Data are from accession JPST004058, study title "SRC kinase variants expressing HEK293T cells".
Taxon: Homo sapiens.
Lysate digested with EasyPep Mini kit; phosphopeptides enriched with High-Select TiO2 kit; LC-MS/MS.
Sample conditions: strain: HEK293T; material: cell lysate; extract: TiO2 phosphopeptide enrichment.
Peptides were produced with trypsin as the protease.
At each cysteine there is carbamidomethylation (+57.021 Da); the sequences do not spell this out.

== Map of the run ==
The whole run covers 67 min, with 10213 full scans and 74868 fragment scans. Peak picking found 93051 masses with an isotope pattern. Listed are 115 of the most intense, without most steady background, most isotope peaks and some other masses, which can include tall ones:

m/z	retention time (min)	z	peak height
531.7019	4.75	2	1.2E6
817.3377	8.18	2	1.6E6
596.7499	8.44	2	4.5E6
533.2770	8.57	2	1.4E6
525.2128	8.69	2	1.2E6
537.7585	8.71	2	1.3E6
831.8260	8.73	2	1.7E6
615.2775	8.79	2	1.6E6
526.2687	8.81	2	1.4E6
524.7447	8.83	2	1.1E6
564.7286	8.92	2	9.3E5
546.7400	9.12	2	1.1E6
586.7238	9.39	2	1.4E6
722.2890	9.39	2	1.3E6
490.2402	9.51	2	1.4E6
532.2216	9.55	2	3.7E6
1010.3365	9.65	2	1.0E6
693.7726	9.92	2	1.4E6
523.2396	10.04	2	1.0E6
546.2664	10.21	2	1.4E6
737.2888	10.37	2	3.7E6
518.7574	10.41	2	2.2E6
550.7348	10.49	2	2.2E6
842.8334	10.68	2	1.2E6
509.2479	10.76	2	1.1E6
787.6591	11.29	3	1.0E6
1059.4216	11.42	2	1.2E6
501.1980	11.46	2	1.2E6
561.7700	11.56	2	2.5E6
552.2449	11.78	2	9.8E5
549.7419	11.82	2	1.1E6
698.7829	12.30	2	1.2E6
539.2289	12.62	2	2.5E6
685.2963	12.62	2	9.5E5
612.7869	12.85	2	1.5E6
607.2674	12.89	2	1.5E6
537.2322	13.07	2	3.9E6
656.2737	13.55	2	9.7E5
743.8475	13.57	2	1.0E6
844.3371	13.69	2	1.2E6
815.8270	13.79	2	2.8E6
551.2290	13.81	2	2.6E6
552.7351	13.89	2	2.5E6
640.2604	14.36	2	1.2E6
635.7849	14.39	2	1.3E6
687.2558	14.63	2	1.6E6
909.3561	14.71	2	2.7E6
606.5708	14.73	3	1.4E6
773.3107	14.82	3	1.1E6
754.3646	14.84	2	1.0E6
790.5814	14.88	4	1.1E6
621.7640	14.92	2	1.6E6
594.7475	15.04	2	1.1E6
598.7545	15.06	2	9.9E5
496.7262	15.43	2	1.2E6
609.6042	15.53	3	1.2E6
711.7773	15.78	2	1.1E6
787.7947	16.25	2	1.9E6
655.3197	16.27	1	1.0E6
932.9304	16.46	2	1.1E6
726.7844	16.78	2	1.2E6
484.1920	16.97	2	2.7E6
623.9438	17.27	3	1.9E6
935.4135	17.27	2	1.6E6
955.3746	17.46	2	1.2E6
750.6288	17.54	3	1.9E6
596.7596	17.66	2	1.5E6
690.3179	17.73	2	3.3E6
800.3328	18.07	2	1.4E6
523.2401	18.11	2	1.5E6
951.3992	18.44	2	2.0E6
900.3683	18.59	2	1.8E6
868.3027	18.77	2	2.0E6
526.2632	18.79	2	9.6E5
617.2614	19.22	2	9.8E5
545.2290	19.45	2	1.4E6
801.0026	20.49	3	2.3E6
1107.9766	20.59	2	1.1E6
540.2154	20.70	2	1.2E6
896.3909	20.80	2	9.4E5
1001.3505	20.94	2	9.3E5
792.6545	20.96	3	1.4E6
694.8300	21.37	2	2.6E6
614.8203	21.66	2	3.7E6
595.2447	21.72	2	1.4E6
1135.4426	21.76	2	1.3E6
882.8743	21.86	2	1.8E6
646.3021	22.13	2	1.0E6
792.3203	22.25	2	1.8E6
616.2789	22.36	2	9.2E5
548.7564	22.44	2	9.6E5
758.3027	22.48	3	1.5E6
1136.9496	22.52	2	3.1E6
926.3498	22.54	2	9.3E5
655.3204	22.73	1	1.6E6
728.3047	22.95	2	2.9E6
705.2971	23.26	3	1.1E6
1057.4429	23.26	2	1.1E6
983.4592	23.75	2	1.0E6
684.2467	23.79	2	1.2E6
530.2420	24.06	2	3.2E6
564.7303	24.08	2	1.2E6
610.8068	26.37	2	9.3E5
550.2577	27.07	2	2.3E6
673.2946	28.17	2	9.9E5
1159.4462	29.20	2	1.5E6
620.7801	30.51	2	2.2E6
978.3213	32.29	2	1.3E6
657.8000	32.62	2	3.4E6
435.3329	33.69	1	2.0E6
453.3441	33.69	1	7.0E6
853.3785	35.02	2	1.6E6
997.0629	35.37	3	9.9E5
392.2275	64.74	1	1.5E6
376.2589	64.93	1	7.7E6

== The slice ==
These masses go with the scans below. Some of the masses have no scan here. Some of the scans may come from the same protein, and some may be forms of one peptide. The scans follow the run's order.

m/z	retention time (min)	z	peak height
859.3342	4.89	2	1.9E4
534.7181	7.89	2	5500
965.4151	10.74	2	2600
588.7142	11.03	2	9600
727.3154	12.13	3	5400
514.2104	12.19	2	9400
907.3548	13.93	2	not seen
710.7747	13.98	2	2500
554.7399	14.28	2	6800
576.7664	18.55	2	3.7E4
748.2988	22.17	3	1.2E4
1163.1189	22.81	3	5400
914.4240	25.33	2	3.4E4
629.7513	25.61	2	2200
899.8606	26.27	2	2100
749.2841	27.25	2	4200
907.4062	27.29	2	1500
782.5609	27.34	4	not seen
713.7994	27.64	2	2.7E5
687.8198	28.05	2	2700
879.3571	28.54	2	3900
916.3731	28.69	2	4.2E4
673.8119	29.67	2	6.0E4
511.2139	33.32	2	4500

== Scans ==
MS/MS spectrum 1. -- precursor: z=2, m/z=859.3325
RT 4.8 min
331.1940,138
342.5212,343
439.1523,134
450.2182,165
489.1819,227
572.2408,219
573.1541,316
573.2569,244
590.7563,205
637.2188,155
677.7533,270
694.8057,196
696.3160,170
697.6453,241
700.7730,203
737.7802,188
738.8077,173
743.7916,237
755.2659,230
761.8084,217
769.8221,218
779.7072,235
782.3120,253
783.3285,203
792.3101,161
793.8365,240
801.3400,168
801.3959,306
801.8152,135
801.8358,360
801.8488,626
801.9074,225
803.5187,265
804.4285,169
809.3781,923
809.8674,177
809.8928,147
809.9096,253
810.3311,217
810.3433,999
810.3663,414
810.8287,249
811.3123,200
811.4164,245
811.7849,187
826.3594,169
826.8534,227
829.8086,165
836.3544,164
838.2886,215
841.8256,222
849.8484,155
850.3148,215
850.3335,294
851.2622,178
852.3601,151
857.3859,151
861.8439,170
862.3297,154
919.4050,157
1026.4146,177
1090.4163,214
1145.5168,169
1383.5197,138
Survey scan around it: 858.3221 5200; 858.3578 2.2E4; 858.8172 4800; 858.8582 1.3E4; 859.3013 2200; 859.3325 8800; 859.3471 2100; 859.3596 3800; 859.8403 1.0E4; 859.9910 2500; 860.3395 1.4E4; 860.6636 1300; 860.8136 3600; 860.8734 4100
Marked peaks: y4 450.2182 | b7-H3PO4 572.2408 | b6 573.1541 | y11 2+ 573.2569 | y14-H3PO4 2+ 694.8057 | y14 2+ 743.7916 | precursor-H3PO4 2+ 810.3433 | precursor-H2O 2+ 850.3335 | y9 919.4050 | y11 1145.5168
Hits:
1. GSSSSS(ph)PEHSASSDSTK (prob. 45%)
2. GSSS(ph)SSPEHSASSDSTK (prob. 20%)
3. GSSSS(ph)SPEHSASSDSTK (prob. 20%)
4. another sequence or form (prob. 15%)

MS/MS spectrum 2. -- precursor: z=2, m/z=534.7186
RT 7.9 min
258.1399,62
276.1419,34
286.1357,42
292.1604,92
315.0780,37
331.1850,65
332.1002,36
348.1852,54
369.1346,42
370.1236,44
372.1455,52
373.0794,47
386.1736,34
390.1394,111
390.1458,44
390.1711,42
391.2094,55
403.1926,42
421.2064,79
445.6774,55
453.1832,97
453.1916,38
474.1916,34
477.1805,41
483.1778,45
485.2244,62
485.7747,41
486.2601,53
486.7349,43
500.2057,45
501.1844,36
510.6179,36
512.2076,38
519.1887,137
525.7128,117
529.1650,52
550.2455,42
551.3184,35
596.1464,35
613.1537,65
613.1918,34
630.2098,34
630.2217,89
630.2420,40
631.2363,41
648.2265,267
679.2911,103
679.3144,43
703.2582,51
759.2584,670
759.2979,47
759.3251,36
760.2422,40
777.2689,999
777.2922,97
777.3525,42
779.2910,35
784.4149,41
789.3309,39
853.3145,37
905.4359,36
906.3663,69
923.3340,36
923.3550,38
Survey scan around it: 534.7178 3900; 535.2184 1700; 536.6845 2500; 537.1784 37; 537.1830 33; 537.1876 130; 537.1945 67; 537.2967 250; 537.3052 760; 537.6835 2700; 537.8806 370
Marked peaks: b2 292.1604 | int(EY(ph)) 373.0794 | y2 390.1394 | b3-H2O 403.1926 | b3 421.2064 | y6 2+ 453.1832 | y3 519.1887 | precursor-H2O 2+ 525.7128 | b4 550.2455 | y4-H2O 630.2217 | y4 648.2265 | b5 679.2911 | y5-H2O 759.2584 | y5-NH3 760.2422 | y5 777.2689
Hits:
1. YKEEEY(ph)K (prob. 98%)

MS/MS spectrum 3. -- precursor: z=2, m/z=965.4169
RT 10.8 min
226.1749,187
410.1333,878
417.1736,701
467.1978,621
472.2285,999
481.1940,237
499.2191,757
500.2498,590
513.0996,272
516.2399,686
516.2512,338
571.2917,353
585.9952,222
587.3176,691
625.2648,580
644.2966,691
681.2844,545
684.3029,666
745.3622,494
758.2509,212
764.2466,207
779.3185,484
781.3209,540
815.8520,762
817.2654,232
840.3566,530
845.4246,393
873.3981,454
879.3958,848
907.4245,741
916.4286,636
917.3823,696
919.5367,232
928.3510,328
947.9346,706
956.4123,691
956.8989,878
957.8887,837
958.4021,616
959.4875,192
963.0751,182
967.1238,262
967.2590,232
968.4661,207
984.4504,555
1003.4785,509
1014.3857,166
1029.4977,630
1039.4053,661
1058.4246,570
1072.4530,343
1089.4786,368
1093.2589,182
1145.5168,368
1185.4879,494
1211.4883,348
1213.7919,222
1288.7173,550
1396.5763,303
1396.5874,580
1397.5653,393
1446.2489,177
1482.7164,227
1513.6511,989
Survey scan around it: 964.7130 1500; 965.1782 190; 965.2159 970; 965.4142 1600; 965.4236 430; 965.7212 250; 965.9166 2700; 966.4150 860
Marked peaks: none
Hits: unknown

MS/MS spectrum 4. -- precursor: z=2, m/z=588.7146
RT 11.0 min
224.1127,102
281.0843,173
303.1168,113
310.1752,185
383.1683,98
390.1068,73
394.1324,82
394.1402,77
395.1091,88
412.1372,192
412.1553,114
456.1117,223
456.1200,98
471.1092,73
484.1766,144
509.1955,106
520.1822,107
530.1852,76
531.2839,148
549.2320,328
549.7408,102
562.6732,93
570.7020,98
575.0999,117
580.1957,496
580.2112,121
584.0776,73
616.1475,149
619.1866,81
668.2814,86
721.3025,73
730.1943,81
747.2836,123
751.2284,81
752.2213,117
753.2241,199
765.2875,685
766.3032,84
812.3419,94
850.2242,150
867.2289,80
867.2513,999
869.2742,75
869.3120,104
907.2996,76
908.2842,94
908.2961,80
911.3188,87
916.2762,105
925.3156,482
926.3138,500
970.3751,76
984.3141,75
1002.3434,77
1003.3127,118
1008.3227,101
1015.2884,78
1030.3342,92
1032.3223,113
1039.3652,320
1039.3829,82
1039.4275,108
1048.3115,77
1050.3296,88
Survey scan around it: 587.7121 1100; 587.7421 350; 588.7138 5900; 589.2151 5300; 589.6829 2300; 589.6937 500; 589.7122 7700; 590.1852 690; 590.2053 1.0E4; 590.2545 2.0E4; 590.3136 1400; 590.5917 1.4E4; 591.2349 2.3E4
Marked peaks: a2 224.1127 | y2 310.1752 | b3-H2O 394.1324 | b3-NH3 395.1091 | b3 412.1372 | int(PY(ph)D) 456.1200 | b4 509.1955 | y7 2+ 520.1822 | precursor-NH3 2+ 580.1957 | int(CPY(ph)D) 616.1475 | y5-H2O 747.2836 | b5 752.2213 | y5 765.2875 | b6-NH3 850.2242 | b6 867.2513 | y6-H2O 907.2996 | y6-NH3 908.2842 | y6-H2O 13C 908.2961 | y6 925.3156 | y6 13C 926.3138 | y7 1039.3652
Hits:
1. HNCPY(ph)DYK (prob. 99%)

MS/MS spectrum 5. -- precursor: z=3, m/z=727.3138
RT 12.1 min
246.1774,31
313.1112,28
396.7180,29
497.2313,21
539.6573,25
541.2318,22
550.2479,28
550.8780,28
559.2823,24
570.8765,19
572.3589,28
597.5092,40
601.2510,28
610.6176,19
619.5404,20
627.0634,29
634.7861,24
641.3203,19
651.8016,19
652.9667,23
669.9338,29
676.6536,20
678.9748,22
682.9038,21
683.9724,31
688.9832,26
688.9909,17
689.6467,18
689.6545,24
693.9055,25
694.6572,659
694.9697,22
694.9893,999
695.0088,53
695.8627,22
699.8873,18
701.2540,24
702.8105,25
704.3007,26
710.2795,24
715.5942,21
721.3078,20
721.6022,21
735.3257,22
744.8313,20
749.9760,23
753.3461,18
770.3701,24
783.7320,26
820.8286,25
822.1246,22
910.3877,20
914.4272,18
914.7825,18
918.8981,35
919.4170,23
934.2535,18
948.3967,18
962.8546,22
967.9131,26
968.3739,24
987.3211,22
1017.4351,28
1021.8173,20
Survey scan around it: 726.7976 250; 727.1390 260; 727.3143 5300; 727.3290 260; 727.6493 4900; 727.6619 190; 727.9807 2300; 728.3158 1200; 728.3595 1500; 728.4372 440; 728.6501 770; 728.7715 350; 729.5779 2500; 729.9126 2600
Marked peaks: y2 246.1774 | y11 2+ 559.2823 | precursor-H3PO4 3+ 694.6572 | precursor-H3PO4 3+ 13C 694.9893 | b14-H3PO4 2+ 702.8105 | precursor-H2O 3+ 721.3078 | b15-H3PO4 2+ 753.3461 | y14 2+ 770.3701 | y17 2+ 914.4272 | b18-H3PO4 2+ 918.8981
Hits:
1. GS(ph)QNSSEHRPPASSTSEDVK (prob. 65%)
2. GSQNS(ph)SEHRPPASSTSEDVK (prob. 10%)
3. GSQNSS(ph)EHRPPASSTSEDVK (prob. 5%)
4. another sequence or form (prob. 20%)

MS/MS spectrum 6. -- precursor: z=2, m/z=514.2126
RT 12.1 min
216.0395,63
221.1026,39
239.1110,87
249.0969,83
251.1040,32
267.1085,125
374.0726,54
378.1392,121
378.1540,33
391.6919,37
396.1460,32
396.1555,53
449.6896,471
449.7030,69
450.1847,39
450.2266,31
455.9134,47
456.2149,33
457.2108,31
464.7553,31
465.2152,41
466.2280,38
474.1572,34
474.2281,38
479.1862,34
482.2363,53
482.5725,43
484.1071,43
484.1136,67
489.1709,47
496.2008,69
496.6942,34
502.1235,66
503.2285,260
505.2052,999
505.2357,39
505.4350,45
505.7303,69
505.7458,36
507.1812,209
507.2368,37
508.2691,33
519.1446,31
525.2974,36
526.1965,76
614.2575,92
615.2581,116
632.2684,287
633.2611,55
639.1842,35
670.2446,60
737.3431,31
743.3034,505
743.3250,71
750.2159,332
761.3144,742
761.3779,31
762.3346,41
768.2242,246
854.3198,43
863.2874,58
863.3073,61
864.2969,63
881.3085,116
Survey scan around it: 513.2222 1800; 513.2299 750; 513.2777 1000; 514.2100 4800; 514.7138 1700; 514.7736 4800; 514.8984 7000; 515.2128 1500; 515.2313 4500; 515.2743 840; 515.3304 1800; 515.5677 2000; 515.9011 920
Marked peaks: a2 239.1110 | b2-H2O 249.0969 | b2 267.1085 | b3-H2O 378.1392 | b3 396.1555 | y6 2+ 449.6896 | precursor-H3PO4 2+ 465.2152 | int(EEY(ph)-H2O) 484.1136 | int(EEY(ph)) 502.1235 | y3 503.2285 | precursor-H2O 2+ 505.2052 | b4-H2O 507.1812 | y4-H2O 614.2575 | y4 632.2684 | int(HEEY(ph)) 639.1842 | y5-H2O 743.3034 | b5-H2O 750.2159 | y5 761.3144 | b5 768.2242 | b6-H2O 863.2874 | b6-H2O 13C 864.2969 | b6 881.3085
Hits:
1. EHEEY(ph)LK (prob. 95%)

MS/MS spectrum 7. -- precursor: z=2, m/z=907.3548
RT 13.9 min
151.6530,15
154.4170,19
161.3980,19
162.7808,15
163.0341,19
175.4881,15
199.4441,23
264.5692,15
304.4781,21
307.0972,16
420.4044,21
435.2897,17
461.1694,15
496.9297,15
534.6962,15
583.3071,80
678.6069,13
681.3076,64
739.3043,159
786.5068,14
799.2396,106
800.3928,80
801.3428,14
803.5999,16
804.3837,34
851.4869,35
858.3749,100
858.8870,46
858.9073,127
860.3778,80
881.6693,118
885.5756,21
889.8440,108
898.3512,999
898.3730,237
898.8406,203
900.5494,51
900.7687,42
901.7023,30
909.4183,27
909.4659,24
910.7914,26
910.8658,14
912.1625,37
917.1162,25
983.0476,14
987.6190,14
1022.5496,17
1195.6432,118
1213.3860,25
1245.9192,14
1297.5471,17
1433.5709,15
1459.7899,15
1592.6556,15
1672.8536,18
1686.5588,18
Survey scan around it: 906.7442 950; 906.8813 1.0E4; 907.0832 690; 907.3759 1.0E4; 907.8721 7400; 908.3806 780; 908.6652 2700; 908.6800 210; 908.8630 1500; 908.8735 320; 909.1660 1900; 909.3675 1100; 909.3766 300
Marked peaks: none
Hits: not identified

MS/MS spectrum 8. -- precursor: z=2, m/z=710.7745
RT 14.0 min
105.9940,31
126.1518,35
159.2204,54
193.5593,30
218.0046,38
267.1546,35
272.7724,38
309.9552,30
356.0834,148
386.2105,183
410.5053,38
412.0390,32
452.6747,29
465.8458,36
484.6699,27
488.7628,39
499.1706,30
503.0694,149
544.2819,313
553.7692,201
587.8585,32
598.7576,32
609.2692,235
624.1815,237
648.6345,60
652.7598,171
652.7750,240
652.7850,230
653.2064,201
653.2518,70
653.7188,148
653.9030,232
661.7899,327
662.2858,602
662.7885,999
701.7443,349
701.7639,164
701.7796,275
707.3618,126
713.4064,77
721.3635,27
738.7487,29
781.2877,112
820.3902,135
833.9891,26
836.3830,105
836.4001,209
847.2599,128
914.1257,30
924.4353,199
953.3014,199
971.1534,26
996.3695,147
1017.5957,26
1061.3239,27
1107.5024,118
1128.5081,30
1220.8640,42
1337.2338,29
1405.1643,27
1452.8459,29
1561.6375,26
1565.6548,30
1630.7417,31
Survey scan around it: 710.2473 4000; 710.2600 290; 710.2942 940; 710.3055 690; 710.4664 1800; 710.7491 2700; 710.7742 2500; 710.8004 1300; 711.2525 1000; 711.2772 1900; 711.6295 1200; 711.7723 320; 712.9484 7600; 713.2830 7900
Marked peaks: a3 356.0834 | y4 386.2105 | y6 544.2819 | precursor-H3PO4 2+ 661.7899 | precursor-H2O 2+ 701.7639 | y8 836.3830
Hits:
1. S(ph)ESGGSEYGTGPGR (prob. 30%)
2. SES(ph)GGSEYGTGPGR (prob. 15%)
3. SESGGS(ph)EYGTGPGR (prob. 15%)
4. another sequence or form (prob. 40%)

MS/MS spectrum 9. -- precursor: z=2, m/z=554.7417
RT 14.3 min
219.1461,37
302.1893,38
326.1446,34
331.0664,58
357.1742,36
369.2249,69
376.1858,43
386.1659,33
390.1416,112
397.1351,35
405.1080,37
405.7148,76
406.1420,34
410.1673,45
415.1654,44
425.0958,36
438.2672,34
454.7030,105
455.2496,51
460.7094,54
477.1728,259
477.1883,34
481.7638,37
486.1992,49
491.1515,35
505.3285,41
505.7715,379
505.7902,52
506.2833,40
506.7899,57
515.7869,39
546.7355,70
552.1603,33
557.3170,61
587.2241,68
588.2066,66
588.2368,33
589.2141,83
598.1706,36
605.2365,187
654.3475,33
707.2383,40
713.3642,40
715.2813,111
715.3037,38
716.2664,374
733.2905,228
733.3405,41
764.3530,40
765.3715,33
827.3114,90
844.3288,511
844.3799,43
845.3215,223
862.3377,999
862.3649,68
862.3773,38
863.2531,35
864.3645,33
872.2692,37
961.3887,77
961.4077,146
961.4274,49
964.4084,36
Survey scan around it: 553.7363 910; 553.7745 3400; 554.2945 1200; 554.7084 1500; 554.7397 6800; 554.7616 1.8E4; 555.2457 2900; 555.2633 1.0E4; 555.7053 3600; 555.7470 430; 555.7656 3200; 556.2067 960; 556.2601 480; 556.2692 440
Marked peaks: a2 219.1461 | int(SY(ph)) 331.0664 | int(VEQ) 357.1742 | b3 376.1858 | int(EQQ) 386.1659 | y2 390.1416 | y3 477.1728 | y4-H2O 587.2241 | y4-NH3 588.2066 | y4 605.2365 | y5-H2O 715.2813 | y5-NH3 716.2664 | y5 733.2905 | y6-H2O 844.3288 | y6 862.3377 | y7 961.4077
Hits:
1. FVEQQSY(ph)K (prob. 99%)

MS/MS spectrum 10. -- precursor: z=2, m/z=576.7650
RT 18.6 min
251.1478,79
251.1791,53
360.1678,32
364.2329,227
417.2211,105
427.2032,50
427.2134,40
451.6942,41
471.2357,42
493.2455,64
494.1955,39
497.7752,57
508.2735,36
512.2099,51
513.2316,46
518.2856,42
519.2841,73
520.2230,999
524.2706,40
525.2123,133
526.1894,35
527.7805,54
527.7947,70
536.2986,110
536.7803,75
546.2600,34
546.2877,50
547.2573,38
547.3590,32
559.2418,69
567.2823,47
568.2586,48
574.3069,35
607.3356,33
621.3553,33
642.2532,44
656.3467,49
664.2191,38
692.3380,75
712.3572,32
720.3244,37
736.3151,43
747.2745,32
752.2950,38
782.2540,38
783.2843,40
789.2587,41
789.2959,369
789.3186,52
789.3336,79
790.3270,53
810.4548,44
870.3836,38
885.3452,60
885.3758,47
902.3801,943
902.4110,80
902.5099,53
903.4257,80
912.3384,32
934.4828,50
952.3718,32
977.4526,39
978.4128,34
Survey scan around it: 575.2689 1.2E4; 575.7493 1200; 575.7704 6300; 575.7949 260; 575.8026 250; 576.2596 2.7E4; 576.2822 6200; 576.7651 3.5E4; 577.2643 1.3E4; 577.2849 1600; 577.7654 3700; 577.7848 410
Marked peaks: b2 251.1478 | b3 364.2329 | y4 417.2211 | y7 2+ 451.6942 | y8 2+ 520.2230 | precursor-H3PO4 2+ 527.7805 | y5 546.2600 | precursor-NH3 2+ 568.2586 | b5 736.3151 | y6 789.2959 | y7-NH3 885.3452 | y7 902.3801 | b8 978.4128
Hits:
1. LHLY(ph)EQGGR (prob. 99%)

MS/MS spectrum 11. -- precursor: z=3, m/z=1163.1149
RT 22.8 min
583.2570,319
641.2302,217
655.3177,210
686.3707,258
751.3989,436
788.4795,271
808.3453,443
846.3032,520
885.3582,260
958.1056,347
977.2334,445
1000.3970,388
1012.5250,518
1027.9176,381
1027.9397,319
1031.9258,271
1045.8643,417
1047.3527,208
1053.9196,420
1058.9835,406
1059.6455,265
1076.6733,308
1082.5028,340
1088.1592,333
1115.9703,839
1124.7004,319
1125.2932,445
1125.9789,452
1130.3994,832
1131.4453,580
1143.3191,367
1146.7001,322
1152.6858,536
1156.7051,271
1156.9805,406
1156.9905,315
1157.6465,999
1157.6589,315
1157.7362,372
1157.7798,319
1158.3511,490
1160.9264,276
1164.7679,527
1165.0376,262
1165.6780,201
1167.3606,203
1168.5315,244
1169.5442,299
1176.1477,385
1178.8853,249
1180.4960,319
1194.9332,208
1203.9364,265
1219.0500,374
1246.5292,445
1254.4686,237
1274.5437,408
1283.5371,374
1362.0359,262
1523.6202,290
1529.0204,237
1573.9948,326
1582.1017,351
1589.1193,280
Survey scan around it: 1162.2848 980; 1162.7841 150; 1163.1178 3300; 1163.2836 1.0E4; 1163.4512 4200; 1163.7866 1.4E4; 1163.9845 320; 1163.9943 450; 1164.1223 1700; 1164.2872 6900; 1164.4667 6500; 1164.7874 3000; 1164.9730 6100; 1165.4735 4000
Marked peaks: b6 641.2302 | y14 2+ 808.3453 | y7 885.3582 | b19 2+ 1045.8643 | y10 1168.5315 | y10 13C 1169.5442 | y21 2+ 1180.4960 | b22-H2O 2+ 1194.9332 | b22 2+ 1203.9364
Hits:
1. KS(ph)SSGNENDEQDSDNANMSTQSPVSSEEYDR (prob. 15%)
2. KSSS(ph)GNENDEQDSDNANMSTQSPVSSEEYDR (prob. 15%)
3. KSS(ph)SGNENDEQDSDNANMSTQSPVSSEEYDR (prob. 15%)
4. KSSSGNENDEQDSDNANMS(ph)TQSPVSSEEYDR (prob. 10%)
5. another sequence or form (prob. 45%)

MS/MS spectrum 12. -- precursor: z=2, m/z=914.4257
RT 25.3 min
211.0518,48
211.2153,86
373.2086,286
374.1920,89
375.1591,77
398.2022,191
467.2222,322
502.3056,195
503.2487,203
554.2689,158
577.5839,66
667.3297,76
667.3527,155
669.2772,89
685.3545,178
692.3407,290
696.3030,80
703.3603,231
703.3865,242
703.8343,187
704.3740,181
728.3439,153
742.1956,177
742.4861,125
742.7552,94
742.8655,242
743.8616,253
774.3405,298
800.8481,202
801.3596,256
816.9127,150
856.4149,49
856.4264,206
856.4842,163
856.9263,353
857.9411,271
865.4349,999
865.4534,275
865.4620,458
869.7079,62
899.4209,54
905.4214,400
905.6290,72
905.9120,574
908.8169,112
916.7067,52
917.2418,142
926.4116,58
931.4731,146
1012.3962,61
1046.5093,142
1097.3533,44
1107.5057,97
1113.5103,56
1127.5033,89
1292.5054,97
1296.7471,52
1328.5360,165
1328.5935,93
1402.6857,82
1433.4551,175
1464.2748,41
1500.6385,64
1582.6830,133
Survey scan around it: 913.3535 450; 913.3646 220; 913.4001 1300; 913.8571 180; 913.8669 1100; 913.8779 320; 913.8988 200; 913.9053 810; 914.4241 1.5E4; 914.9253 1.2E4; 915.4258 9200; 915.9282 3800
Marked peaks: y3 373.2086 | b4-H2O 398.2022 | b5 503.2487 | b7-H3PO4 685.3545 | y6 703.3603 | y14 2+ 800.8481 | precursor-H3PO4 2+ 865.4349 | precursor-H2O 2+ 905.4214 | precursor-NH3 2+ 905.9120 | y8 931.4731 | b9 1012.3962 | y14-H2O 1582.6830
Hits:
1. NLTSSS(ph)LNDISDKPEK (prob. 55%)
2. NLTS(ph)SSLNDISDKPEK (prob. 20%)
3. NLTSS(ph)SLNDISDKPEK (prob. 10%)
4. NLT(ph)SSSLNDISDKPEK (prob. 5%)

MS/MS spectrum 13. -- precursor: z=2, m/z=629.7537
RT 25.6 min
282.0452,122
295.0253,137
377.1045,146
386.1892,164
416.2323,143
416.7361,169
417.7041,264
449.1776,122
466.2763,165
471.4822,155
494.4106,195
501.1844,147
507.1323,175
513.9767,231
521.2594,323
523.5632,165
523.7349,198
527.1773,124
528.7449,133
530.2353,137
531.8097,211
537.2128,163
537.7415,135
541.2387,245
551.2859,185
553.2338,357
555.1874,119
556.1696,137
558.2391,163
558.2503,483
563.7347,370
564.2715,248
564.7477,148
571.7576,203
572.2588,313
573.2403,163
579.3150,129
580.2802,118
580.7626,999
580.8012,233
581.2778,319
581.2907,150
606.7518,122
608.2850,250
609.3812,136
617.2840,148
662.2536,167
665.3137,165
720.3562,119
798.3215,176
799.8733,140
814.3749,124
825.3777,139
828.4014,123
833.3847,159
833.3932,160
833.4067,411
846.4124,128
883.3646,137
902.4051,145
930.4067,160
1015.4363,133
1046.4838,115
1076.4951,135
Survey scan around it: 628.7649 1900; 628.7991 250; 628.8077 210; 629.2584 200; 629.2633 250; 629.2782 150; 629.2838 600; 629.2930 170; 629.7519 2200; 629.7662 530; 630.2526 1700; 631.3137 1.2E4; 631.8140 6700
Marked peaks: y4 521.2594 | y10-H3PO4 2+ 523.7349 | b6-H3PO4 553.2338 | precursor-H3PO4 2+ 580.7626 | y5 608.2850 | y7 833.3932 | b9-H3PO4 883.3646 | y10-H3PO4 1046.4838
Hits:
1. NSS(ph)GPQSGWMK (prob. 50%)
2. NS(ph)SGPQSGWMK (prob. 45%)

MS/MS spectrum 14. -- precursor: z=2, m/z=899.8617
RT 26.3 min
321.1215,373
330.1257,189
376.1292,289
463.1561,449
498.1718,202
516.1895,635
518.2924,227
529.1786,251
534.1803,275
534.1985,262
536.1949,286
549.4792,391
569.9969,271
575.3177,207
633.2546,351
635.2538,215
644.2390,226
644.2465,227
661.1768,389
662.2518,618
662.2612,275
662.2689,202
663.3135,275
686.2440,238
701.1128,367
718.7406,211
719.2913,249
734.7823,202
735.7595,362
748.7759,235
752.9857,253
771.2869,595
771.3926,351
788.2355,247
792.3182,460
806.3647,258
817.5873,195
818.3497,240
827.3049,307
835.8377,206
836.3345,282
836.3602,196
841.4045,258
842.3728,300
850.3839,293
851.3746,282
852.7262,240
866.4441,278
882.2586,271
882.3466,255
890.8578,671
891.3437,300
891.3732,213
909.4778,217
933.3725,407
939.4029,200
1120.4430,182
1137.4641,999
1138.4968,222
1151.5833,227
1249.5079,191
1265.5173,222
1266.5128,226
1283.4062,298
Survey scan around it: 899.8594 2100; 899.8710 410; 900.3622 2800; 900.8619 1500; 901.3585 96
Marked peaks: b4 376.1292 | b5 463.1561 | b6-H2O 516.1895 | y5 518.2924 | b6 534.1985 | y6 575.3177 | y11 2+ 633.2546 | b7-H2O 644.2465 | b7 662.2518 | b8 719.2913 | y14 2+ 792.3182 | y7 818.3497 | y15-NH3 2+ 827.3049 | y15 2+ 835.8377 | y15 2+ 13C 836.3345 | precursor-H2O 2+ 890.8578 | precursor-NH3 2+ 891.3437 | y8 933.3725 | y10-NH3 1120.4430 | y10 1137.4641 | y11 1265.5173 | y11 13C 1266.5128
Hits:
1. GASCSAQGFDY(ph)GLGNSK (prob. 99%)

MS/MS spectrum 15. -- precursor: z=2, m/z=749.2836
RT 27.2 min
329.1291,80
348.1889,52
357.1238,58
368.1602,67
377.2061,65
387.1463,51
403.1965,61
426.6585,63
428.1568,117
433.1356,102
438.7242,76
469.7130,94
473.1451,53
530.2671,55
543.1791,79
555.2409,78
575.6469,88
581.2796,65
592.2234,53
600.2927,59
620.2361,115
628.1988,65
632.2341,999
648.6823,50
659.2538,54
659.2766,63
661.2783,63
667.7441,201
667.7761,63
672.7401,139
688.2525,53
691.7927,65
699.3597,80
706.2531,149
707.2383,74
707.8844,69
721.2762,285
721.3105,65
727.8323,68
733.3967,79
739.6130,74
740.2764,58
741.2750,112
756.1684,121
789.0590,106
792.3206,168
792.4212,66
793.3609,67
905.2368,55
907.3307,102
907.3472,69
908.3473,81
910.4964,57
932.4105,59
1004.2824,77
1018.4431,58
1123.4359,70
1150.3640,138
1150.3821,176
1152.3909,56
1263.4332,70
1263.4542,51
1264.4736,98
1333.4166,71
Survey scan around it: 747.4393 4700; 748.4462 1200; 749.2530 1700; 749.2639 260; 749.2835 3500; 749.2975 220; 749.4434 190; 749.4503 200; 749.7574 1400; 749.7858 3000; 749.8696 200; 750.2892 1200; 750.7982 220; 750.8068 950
Marked peaks: b3 348.1889 | y3 377.2061 | int(ALY(ph)) 428.1568 | y4 620.2361 | y9 2+ 632.2341 | y10 2+ 667.7441 | b5 706.2531 | y5 721.2762 | precursor-H2O 2+ 740.2764 | y6 792.3206 | y7 907.3472 | y8 1150.3821 | y9 1263.4542 | b10-H2O 1333.4166
Hits:
1. YALY(ph)DATY(ph)ETK (prob. 99%)

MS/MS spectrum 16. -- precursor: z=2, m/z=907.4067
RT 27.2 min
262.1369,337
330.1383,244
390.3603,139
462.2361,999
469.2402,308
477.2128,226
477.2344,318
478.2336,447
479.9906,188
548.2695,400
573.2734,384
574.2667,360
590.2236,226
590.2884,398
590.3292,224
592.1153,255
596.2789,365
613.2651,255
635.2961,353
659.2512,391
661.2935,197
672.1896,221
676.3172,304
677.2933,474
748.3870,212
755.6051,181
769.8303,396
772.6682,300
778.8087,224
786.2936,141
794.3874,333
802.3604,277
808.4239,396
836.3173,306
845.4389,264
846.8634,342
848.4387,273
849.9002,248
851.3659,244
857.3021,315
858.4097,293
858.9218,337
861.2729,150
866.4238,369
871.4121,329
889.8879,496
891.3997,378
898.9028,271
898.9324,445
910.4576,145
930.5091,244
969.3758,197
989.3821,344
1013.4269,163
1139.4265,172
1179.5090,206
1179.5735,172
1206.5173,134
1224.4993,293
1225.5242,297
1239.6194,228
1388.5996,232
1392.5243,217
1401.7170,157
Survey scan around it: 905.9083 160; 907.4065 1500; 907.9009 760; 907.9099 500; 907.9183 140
Marked peaks: y2 262.1369 | b4 462.2361 | int(FSNQ) 477.2128 | y4 477.2344 | y5 548.2695 | b5-NH3 573.2734 | int(PDS(ph)PI) 590.2236 | b5 590.2884 | y6 635.2961 | y7 748.3870 | b7 802.3604 | y8 845.4389 | precursor-H3PO4 2+ 858.4097 | precursor-NH3 2+ 898.9028 | b8 969.3758 | b10 1179.5090 | y11-H2O 1206.5173 | y11 1224.4993 | b12-H3PO4 1239.6194
Hits:
1. IFSNQPDS(ph)PISASQDK (prob. 99%)

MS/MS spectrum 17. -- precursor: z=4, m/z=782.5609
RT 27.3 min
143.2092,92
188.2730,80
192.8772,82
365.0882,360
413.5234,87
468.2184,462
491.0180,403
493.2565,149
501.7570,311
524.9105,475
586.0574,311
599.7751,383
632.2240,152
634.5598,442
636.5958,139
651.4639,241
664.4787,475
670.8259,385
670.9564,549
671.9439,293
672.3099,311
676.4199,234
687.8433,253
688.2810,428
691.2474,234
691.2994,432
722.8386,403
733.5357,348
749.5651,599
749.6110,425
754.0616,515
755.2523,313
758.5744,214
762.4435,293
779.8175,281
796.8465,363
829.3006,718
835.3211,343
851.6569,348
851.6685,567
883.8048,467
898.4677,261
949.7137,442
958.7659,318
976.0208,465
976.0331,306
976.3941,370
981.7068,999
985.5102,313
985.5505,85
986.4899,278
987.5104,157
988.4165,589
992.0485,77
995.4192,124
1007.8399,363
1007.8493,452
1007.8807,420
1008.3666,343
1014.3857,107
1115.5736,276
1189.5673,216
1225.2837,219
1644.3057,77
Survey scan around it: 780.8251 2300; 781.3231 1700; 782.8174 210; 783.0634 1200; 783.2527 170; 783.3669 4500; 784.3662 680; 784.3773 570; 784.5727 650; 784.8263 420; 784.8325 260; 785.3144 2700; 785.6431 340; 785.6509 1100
Marked peaks: b9 2+ 493.2565 | b12 2+ 672.3099 | y14-H2O 2+ 883.8048 | b8 898.4677 | y24 3+ 981.7068 | b9 985.5102 | y16 2+ 1007.8399
Hits:
1. ALFKPPEDSQDDES(ph)DS(ph)DAEEEQTTKR (prob. 30%)
2. ALFKPPEDSQDDESDS(ph)DAEEEQT(ph)TKR (prob. 5%)
3. ALFKPPEDSQDDESDS(ph)DAEEEQTT(ph)KR (prob. 5%)
4. ALFKPPEDSQDDES(ph)DSDAEEEQT(ph)TKR (prob. 5%)
5. another sequence or form (prob. 55%)

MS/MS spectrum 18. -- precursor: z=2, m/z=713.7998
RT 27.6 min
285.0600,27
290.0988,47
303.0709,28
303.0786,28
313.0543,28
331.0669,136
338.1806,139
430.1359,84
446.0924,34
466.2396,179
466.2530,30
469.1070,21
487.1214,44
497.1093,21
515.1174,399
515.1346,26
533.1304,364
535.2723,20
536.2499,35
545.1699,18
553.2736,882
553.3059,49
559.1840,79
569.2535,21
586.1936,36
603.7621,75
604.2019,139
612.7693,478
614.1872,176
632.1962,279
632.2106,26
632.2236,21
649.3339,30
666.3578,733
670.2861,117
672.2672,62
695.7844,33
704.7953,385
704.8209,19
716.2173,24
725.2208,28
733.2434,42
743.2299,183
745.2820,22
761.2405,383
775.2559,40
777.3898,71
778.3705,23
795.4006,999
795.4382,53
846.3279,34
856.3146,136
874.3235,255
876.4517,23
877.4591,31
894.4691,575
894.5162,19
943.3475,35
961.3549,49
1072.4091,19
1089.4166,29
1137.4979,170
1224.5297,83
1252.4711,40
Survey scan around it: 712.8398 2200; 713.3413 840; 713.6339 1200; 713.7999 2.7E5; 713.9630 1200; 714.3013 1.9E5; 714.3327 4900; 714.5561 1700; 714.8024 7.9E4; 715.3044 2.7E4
Marked peaks: b3 290.0988 | int(SY(ph)) 331.0669 | y2 338.1806 | int(SY(ph)V) 430.1359 | y3 466.2396 | b4-H2O 515.1174 | b4 533.1304 | y4-NH3 536.2499 | y4 553.2736 | int(SY(ph)VE) 559.1840 | y8 2+ 569.2535 | y9-H2O 2+ 603.7621 | a5 604.2019 | y9 2+ 612.7693 | b5-H2O 614.1872 | b5 632.1962 | y5-NH3 649.3339 | y5 666.3578 | y10 2+ 670.2861 | precursor-H2O 2+ 704.7953 | a6 733.2434 | b6-H2O 743.2299 | b6 761.2405 | y6-H2O 777.3898 | y6-NH3 778.3705 | y6 795.4006 | a7 846.3279 | b7-H2O 856.3146 | b7 874.3235 | y7-H2O 876.4517 | y7 894.4691 | b8-H2O 943.3475 | b8 961.3549 | b9 1089.4166 | y8 1137.4979 | y9 1224.5297 | b10 1252.4711
Hits:
1. SDSY(ph)VELSQYR (prob. 99%)

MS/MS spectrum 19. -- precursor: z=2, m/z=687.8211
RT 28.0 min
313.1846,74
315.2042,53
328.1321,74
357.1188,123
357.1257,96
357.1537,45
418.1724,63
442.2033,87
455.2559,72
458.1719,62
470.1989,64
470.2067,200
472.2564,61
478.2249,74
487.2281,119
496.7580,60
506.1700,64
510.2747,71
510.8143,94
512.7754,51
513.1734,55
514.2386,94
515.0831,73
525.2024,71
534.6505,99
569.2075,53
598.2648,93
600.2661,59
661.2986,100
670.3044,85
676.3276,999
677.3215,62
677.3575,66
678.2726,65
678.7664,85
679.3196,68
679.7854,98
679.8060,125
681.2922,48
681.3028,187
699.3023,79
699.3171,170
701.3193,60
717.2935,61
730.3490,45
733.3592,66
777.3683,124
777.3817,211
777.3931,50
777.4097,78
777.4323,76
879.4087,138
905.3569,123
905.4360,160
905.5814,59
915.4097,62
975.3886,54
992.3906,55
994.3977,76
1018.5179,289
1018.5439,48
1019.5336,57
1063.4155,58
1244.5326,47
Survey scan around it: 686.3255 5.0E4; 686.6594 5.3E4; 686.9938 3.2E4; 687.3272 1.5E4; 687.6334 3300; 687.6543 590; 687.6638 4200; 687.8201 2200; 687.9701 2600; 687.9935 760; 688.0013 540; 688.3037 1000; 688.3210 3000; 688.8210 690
Marked peaks: b2 357.1188 | b3 470.2067 | y4 478.2249 | b4 598.2648 | y6 676.3276 | b5-H2O 681.3028 | b5 699.3171 | y7 777.3683 | b7-H2O 879.4087 | y8 905.4360 | y9 1018.5179 | y10-NH3 1244.5326
Hits:
1. LY(ph)LQTPTSSER (prob. 99%)

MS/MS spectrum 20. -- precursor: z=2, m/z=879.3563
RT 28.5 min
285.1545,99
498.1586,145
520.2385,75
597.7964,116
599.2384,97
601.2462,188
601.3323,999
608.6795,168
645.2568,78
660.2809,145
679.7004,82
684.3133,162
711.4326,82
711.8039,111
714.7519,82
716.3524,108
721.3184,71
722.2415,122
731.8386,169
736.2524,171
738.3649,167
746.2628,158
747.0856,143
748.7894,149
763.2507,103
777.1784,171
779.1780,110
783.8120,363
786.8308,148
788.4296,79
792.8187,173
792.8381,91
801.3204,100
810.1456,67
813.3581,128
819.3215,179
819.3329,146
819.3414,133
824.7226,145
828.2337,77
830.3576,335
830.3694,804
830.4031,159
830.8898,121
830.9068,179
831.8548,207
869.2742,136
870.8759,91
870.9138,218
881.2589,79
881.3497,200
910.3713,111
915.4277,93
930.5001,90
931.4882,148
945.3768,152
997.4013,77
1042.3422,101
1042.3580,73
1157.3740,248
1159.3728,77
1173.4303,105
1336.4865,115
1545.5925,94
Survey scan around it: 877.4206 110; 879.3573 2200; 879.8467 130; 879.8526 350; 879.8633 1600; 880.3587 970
Marked peaks: b3-H3PO4 285.1545 | b4 498.1586 | y5 601.3323 | y6 716.3524 | b6 828.2337 | precursor-H3PO4 2+ 830.3694 | y8 930.5001 | b8 1042.3580 | b9 1157.3740
Hits:
1. SKS(ph)DSY(ph)TLDPDTLR (prob. 45%)
2. S(ph)KSDSY(ph)TLDPDTLR (prob. 15%)
3. SKSDS(ph)Y(ph)TLDPDTLR (prob. 10%)
4. SKS(ph)DS(ph)YTLDPDTLR (prob. 10%)
5. another sequence or form (prob. 20%)

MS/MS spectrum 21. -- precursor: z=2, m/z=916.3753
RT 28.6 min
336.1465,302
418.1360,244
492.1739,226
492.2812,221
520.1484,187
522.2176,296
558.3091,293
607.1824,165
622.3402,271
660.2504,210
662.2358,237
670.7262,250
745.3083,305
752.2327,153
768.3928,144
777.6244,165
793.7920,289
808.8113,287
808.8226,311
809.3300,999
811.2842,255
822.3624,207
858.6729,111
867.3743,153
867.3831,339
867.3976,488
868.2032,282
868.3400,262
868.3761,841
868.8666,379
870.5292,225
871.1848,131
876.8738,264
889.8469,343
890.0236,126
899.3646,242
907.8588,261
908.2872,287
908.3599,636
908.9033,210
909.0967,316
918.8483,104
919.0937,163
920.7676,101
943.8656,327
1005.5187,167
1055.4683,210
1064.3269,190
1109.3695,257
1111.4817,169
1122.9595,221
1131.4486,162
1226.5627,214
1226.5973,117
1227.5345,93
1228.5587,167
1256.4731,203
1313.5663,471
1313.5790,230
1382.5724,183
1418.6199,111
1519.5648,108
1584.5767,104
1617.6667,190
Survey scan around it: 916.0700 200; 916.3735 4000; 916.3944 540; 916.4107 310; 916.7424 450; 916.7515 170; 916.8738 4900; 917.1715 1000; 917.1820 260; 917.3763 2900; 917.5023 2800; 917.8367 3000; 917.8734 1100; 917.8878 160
Marked peaks: b8 2+ 418.1360 | y4 492.2812 | b4 520.1484 | b5 607.1824 | b12 2+ 670.7262 | y6 768.3928 | y14 2+ 808.8226 | precursor-H3PO4 2+ 867.3831 | precursor-NH3 2+ 907.8588 | b10 1064.3269 | b14 1584.5767
Hits:
1. SQHS(ph)SGNGNDFEMITK (prob. 60%)
2. S(ph)QHSSGNGNDFEMITK (prob. 15%)
3. SQHSS(ph)GNGNDFEMITK (prob. 10%)

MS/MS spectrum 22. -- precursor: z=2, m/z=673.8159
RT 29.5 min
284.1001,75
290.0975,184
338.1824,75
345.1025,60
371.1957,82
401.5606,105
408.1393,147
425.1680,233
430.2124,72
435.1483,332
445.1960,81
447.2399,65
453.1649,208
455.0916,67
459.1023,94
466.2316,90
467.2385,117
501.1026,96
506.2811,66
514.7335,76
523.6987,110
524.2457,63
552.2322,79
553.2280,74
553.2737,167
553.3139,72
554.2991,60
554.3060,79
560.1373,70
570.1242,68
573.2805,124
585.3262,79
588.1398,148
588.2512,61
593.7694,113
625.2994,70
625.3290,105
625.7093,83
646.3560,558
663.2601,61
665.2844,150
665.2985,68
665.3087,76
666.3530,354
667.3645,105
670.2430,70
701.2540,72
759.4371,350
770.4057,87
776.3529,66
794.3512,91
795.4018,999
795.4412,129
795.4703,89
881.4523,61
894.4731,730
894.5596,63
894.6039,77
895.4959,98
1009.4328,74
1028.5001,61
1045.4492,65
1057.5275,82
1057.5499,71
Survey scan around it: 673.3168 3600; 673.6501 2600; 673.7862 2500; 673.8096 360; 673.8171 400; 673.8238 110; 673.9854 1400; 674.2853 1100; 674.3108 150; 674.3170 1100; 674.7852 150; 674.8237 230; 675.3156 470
Relative to scan 18, this peptide measures about 79.97 Da lighter. Recurring here: scan 18's b3, y2, y3, y4, y5, y6 and y7. Shifted by that mass: scan 18's b4 to 453.1649, b5 to 552.2322, b7 to 794.3512, b9 to 1009.4328, y8 to 1057.5275.
Marked peaks: b3 290.0975 | y2 338.1824 | a4 425.1680 | b4-H2O 435.1483 | b4 453.1649 | y3 466.2316 | b5 552.2322 | y4 553.2737 | b6-H2O 663.2601 | precursor-NH3 2+ 665.2985 | y5 666.3530 | b7-H2O 776.3529 | b7 794.3512 | y6 795.4018 | y7 894.4731 | b9 1009.4328 | y8 1057.5275
Hits:
1. SDSYVELSQYR (prob. 99%)

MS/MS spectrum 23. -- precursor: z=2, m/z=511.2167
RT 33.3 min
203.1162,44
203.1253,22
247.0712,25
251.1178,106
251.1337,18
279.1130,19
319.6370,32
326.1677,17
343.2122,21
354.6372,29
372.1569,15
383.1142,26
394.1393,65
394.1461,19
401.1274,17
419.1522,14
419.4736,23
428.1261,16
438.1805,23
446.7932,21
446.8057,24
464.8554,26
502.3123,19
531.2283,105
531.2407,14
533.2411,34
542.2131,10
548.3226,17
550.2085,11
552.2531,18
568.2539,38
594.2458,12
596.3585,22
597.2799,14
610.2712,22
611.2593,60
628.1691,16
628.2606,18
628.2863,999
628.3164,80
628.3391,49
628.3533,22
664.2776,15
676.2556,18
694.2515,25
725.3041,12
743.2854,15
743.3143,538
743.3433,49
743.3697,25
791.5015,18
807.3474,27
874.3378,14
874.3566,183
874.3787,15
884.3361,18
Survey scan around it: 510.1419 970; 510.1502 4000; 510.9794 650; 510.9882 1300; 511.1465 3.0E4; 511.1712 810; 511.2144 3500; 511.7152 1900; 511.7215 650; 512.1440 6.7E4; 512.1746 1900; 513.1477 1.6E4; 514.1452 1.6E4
Marked peaks: a2 251.1178 | b2 279.1130 | y5 2+ 372.1569 | b3 394.1461 | y2-NH3 401.1274 | y3 531.2283 | y4-H2O 610.2712 | y4-NH3 611.2593 | y4 628.2863 | y5-H2O 725.3041 | y5 743.3143 | y6 874.3566
Hits:
1. FMDPIY(ph)R (prob. 95%)

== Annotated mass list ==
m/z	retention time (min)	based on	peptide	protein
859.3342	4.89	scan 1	GSSSSS(ph)PEHSASSDSTK (site uncertain)	USP36
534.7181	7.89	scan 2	YKEEEY(ph)K	MECOM
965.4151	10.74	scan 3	unlabelled	-
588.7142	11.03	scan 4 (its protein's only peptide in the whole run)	HNCPY(ph)DYK	ZFAND5 (rests on one peptide)
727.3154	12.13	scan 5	GS(ph)QNSSEHRPPASSTSEDVK (uncertain)	ZNF609, if the peptide is right
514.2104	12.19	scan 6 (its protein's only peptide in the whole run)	EHEEY(ph)LK	DDRGK1 (rests on one peptide)
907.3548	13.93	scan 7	unlabelled	-
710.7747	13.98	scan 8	S(ph)ESGGSEYGTGPGR (only a guess)	CHD3, if the peptide is right
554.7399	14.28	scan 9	FVEQQSY(ph)K	SCAF11
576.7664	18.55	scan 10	LHLY(ph)EQGGR	UBN1
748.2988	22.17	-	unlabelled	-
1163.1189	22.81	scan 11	KS(ph)SSGNENDEQDSDNANMSTQSPVSSEEYDR (only a guess)	LRCH2, if the peptide is right
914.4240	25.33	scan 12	NLTSSS(ph)LNDISDKPEK (site uncertain)	SLC4A4
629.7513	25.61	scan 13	NSS(ph)GPQSGWMK (site uncertain)	SCAF11
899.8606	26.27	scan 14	GASCSAQGFDY(ph)GLGNSK	MYCBP2
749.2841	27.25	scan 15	YALY(ph)DATY(ph)ETK	CFL1 (or a close relative)
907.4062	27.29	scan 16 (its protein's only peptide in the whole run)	IFSNQPDS(ph)PISASQDK	NPHP4 (rests on one peptide)
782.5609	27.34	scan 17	ALFKPPEDSQDDES(ph)DS(ph)DAEEEQTTKR (only a guess)	THOC5, if the peptide is right
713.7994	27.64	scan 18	SDSY(ph)VELSQYR	NCBP2
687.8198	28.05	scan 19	LY(ph)LQTPTSSER	ANK2
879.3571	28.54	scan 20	SKS(ph)DSY(ph)TLDPDTLR (only a guess)	MYCBP2, if the peptide is right
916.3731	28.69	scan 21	SQHS(ph)SGNGNDFEMITK (site uncertain)	SEC62
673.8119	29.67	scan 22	SDSYVELSQYR	NCBP2
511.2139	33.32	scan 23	FMDPIY(ph)R	MECOM (or a close relative)

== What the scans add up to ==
- Scans 2 and 23: 2 peptides of Histone-lysine N-methyltransferase MECOM (MECOM, Q03112). These scans cover residues 824-830 and 1126-1132 of its 1230 residues. 1 of the peptides could also come from a close relative.
- Scans 9 and 13: 2 peptides of Protein SCAF11 (SCAF11, Q99590). These scans cover residues 1117-1124 and 1168-1178 of its 1463 residues.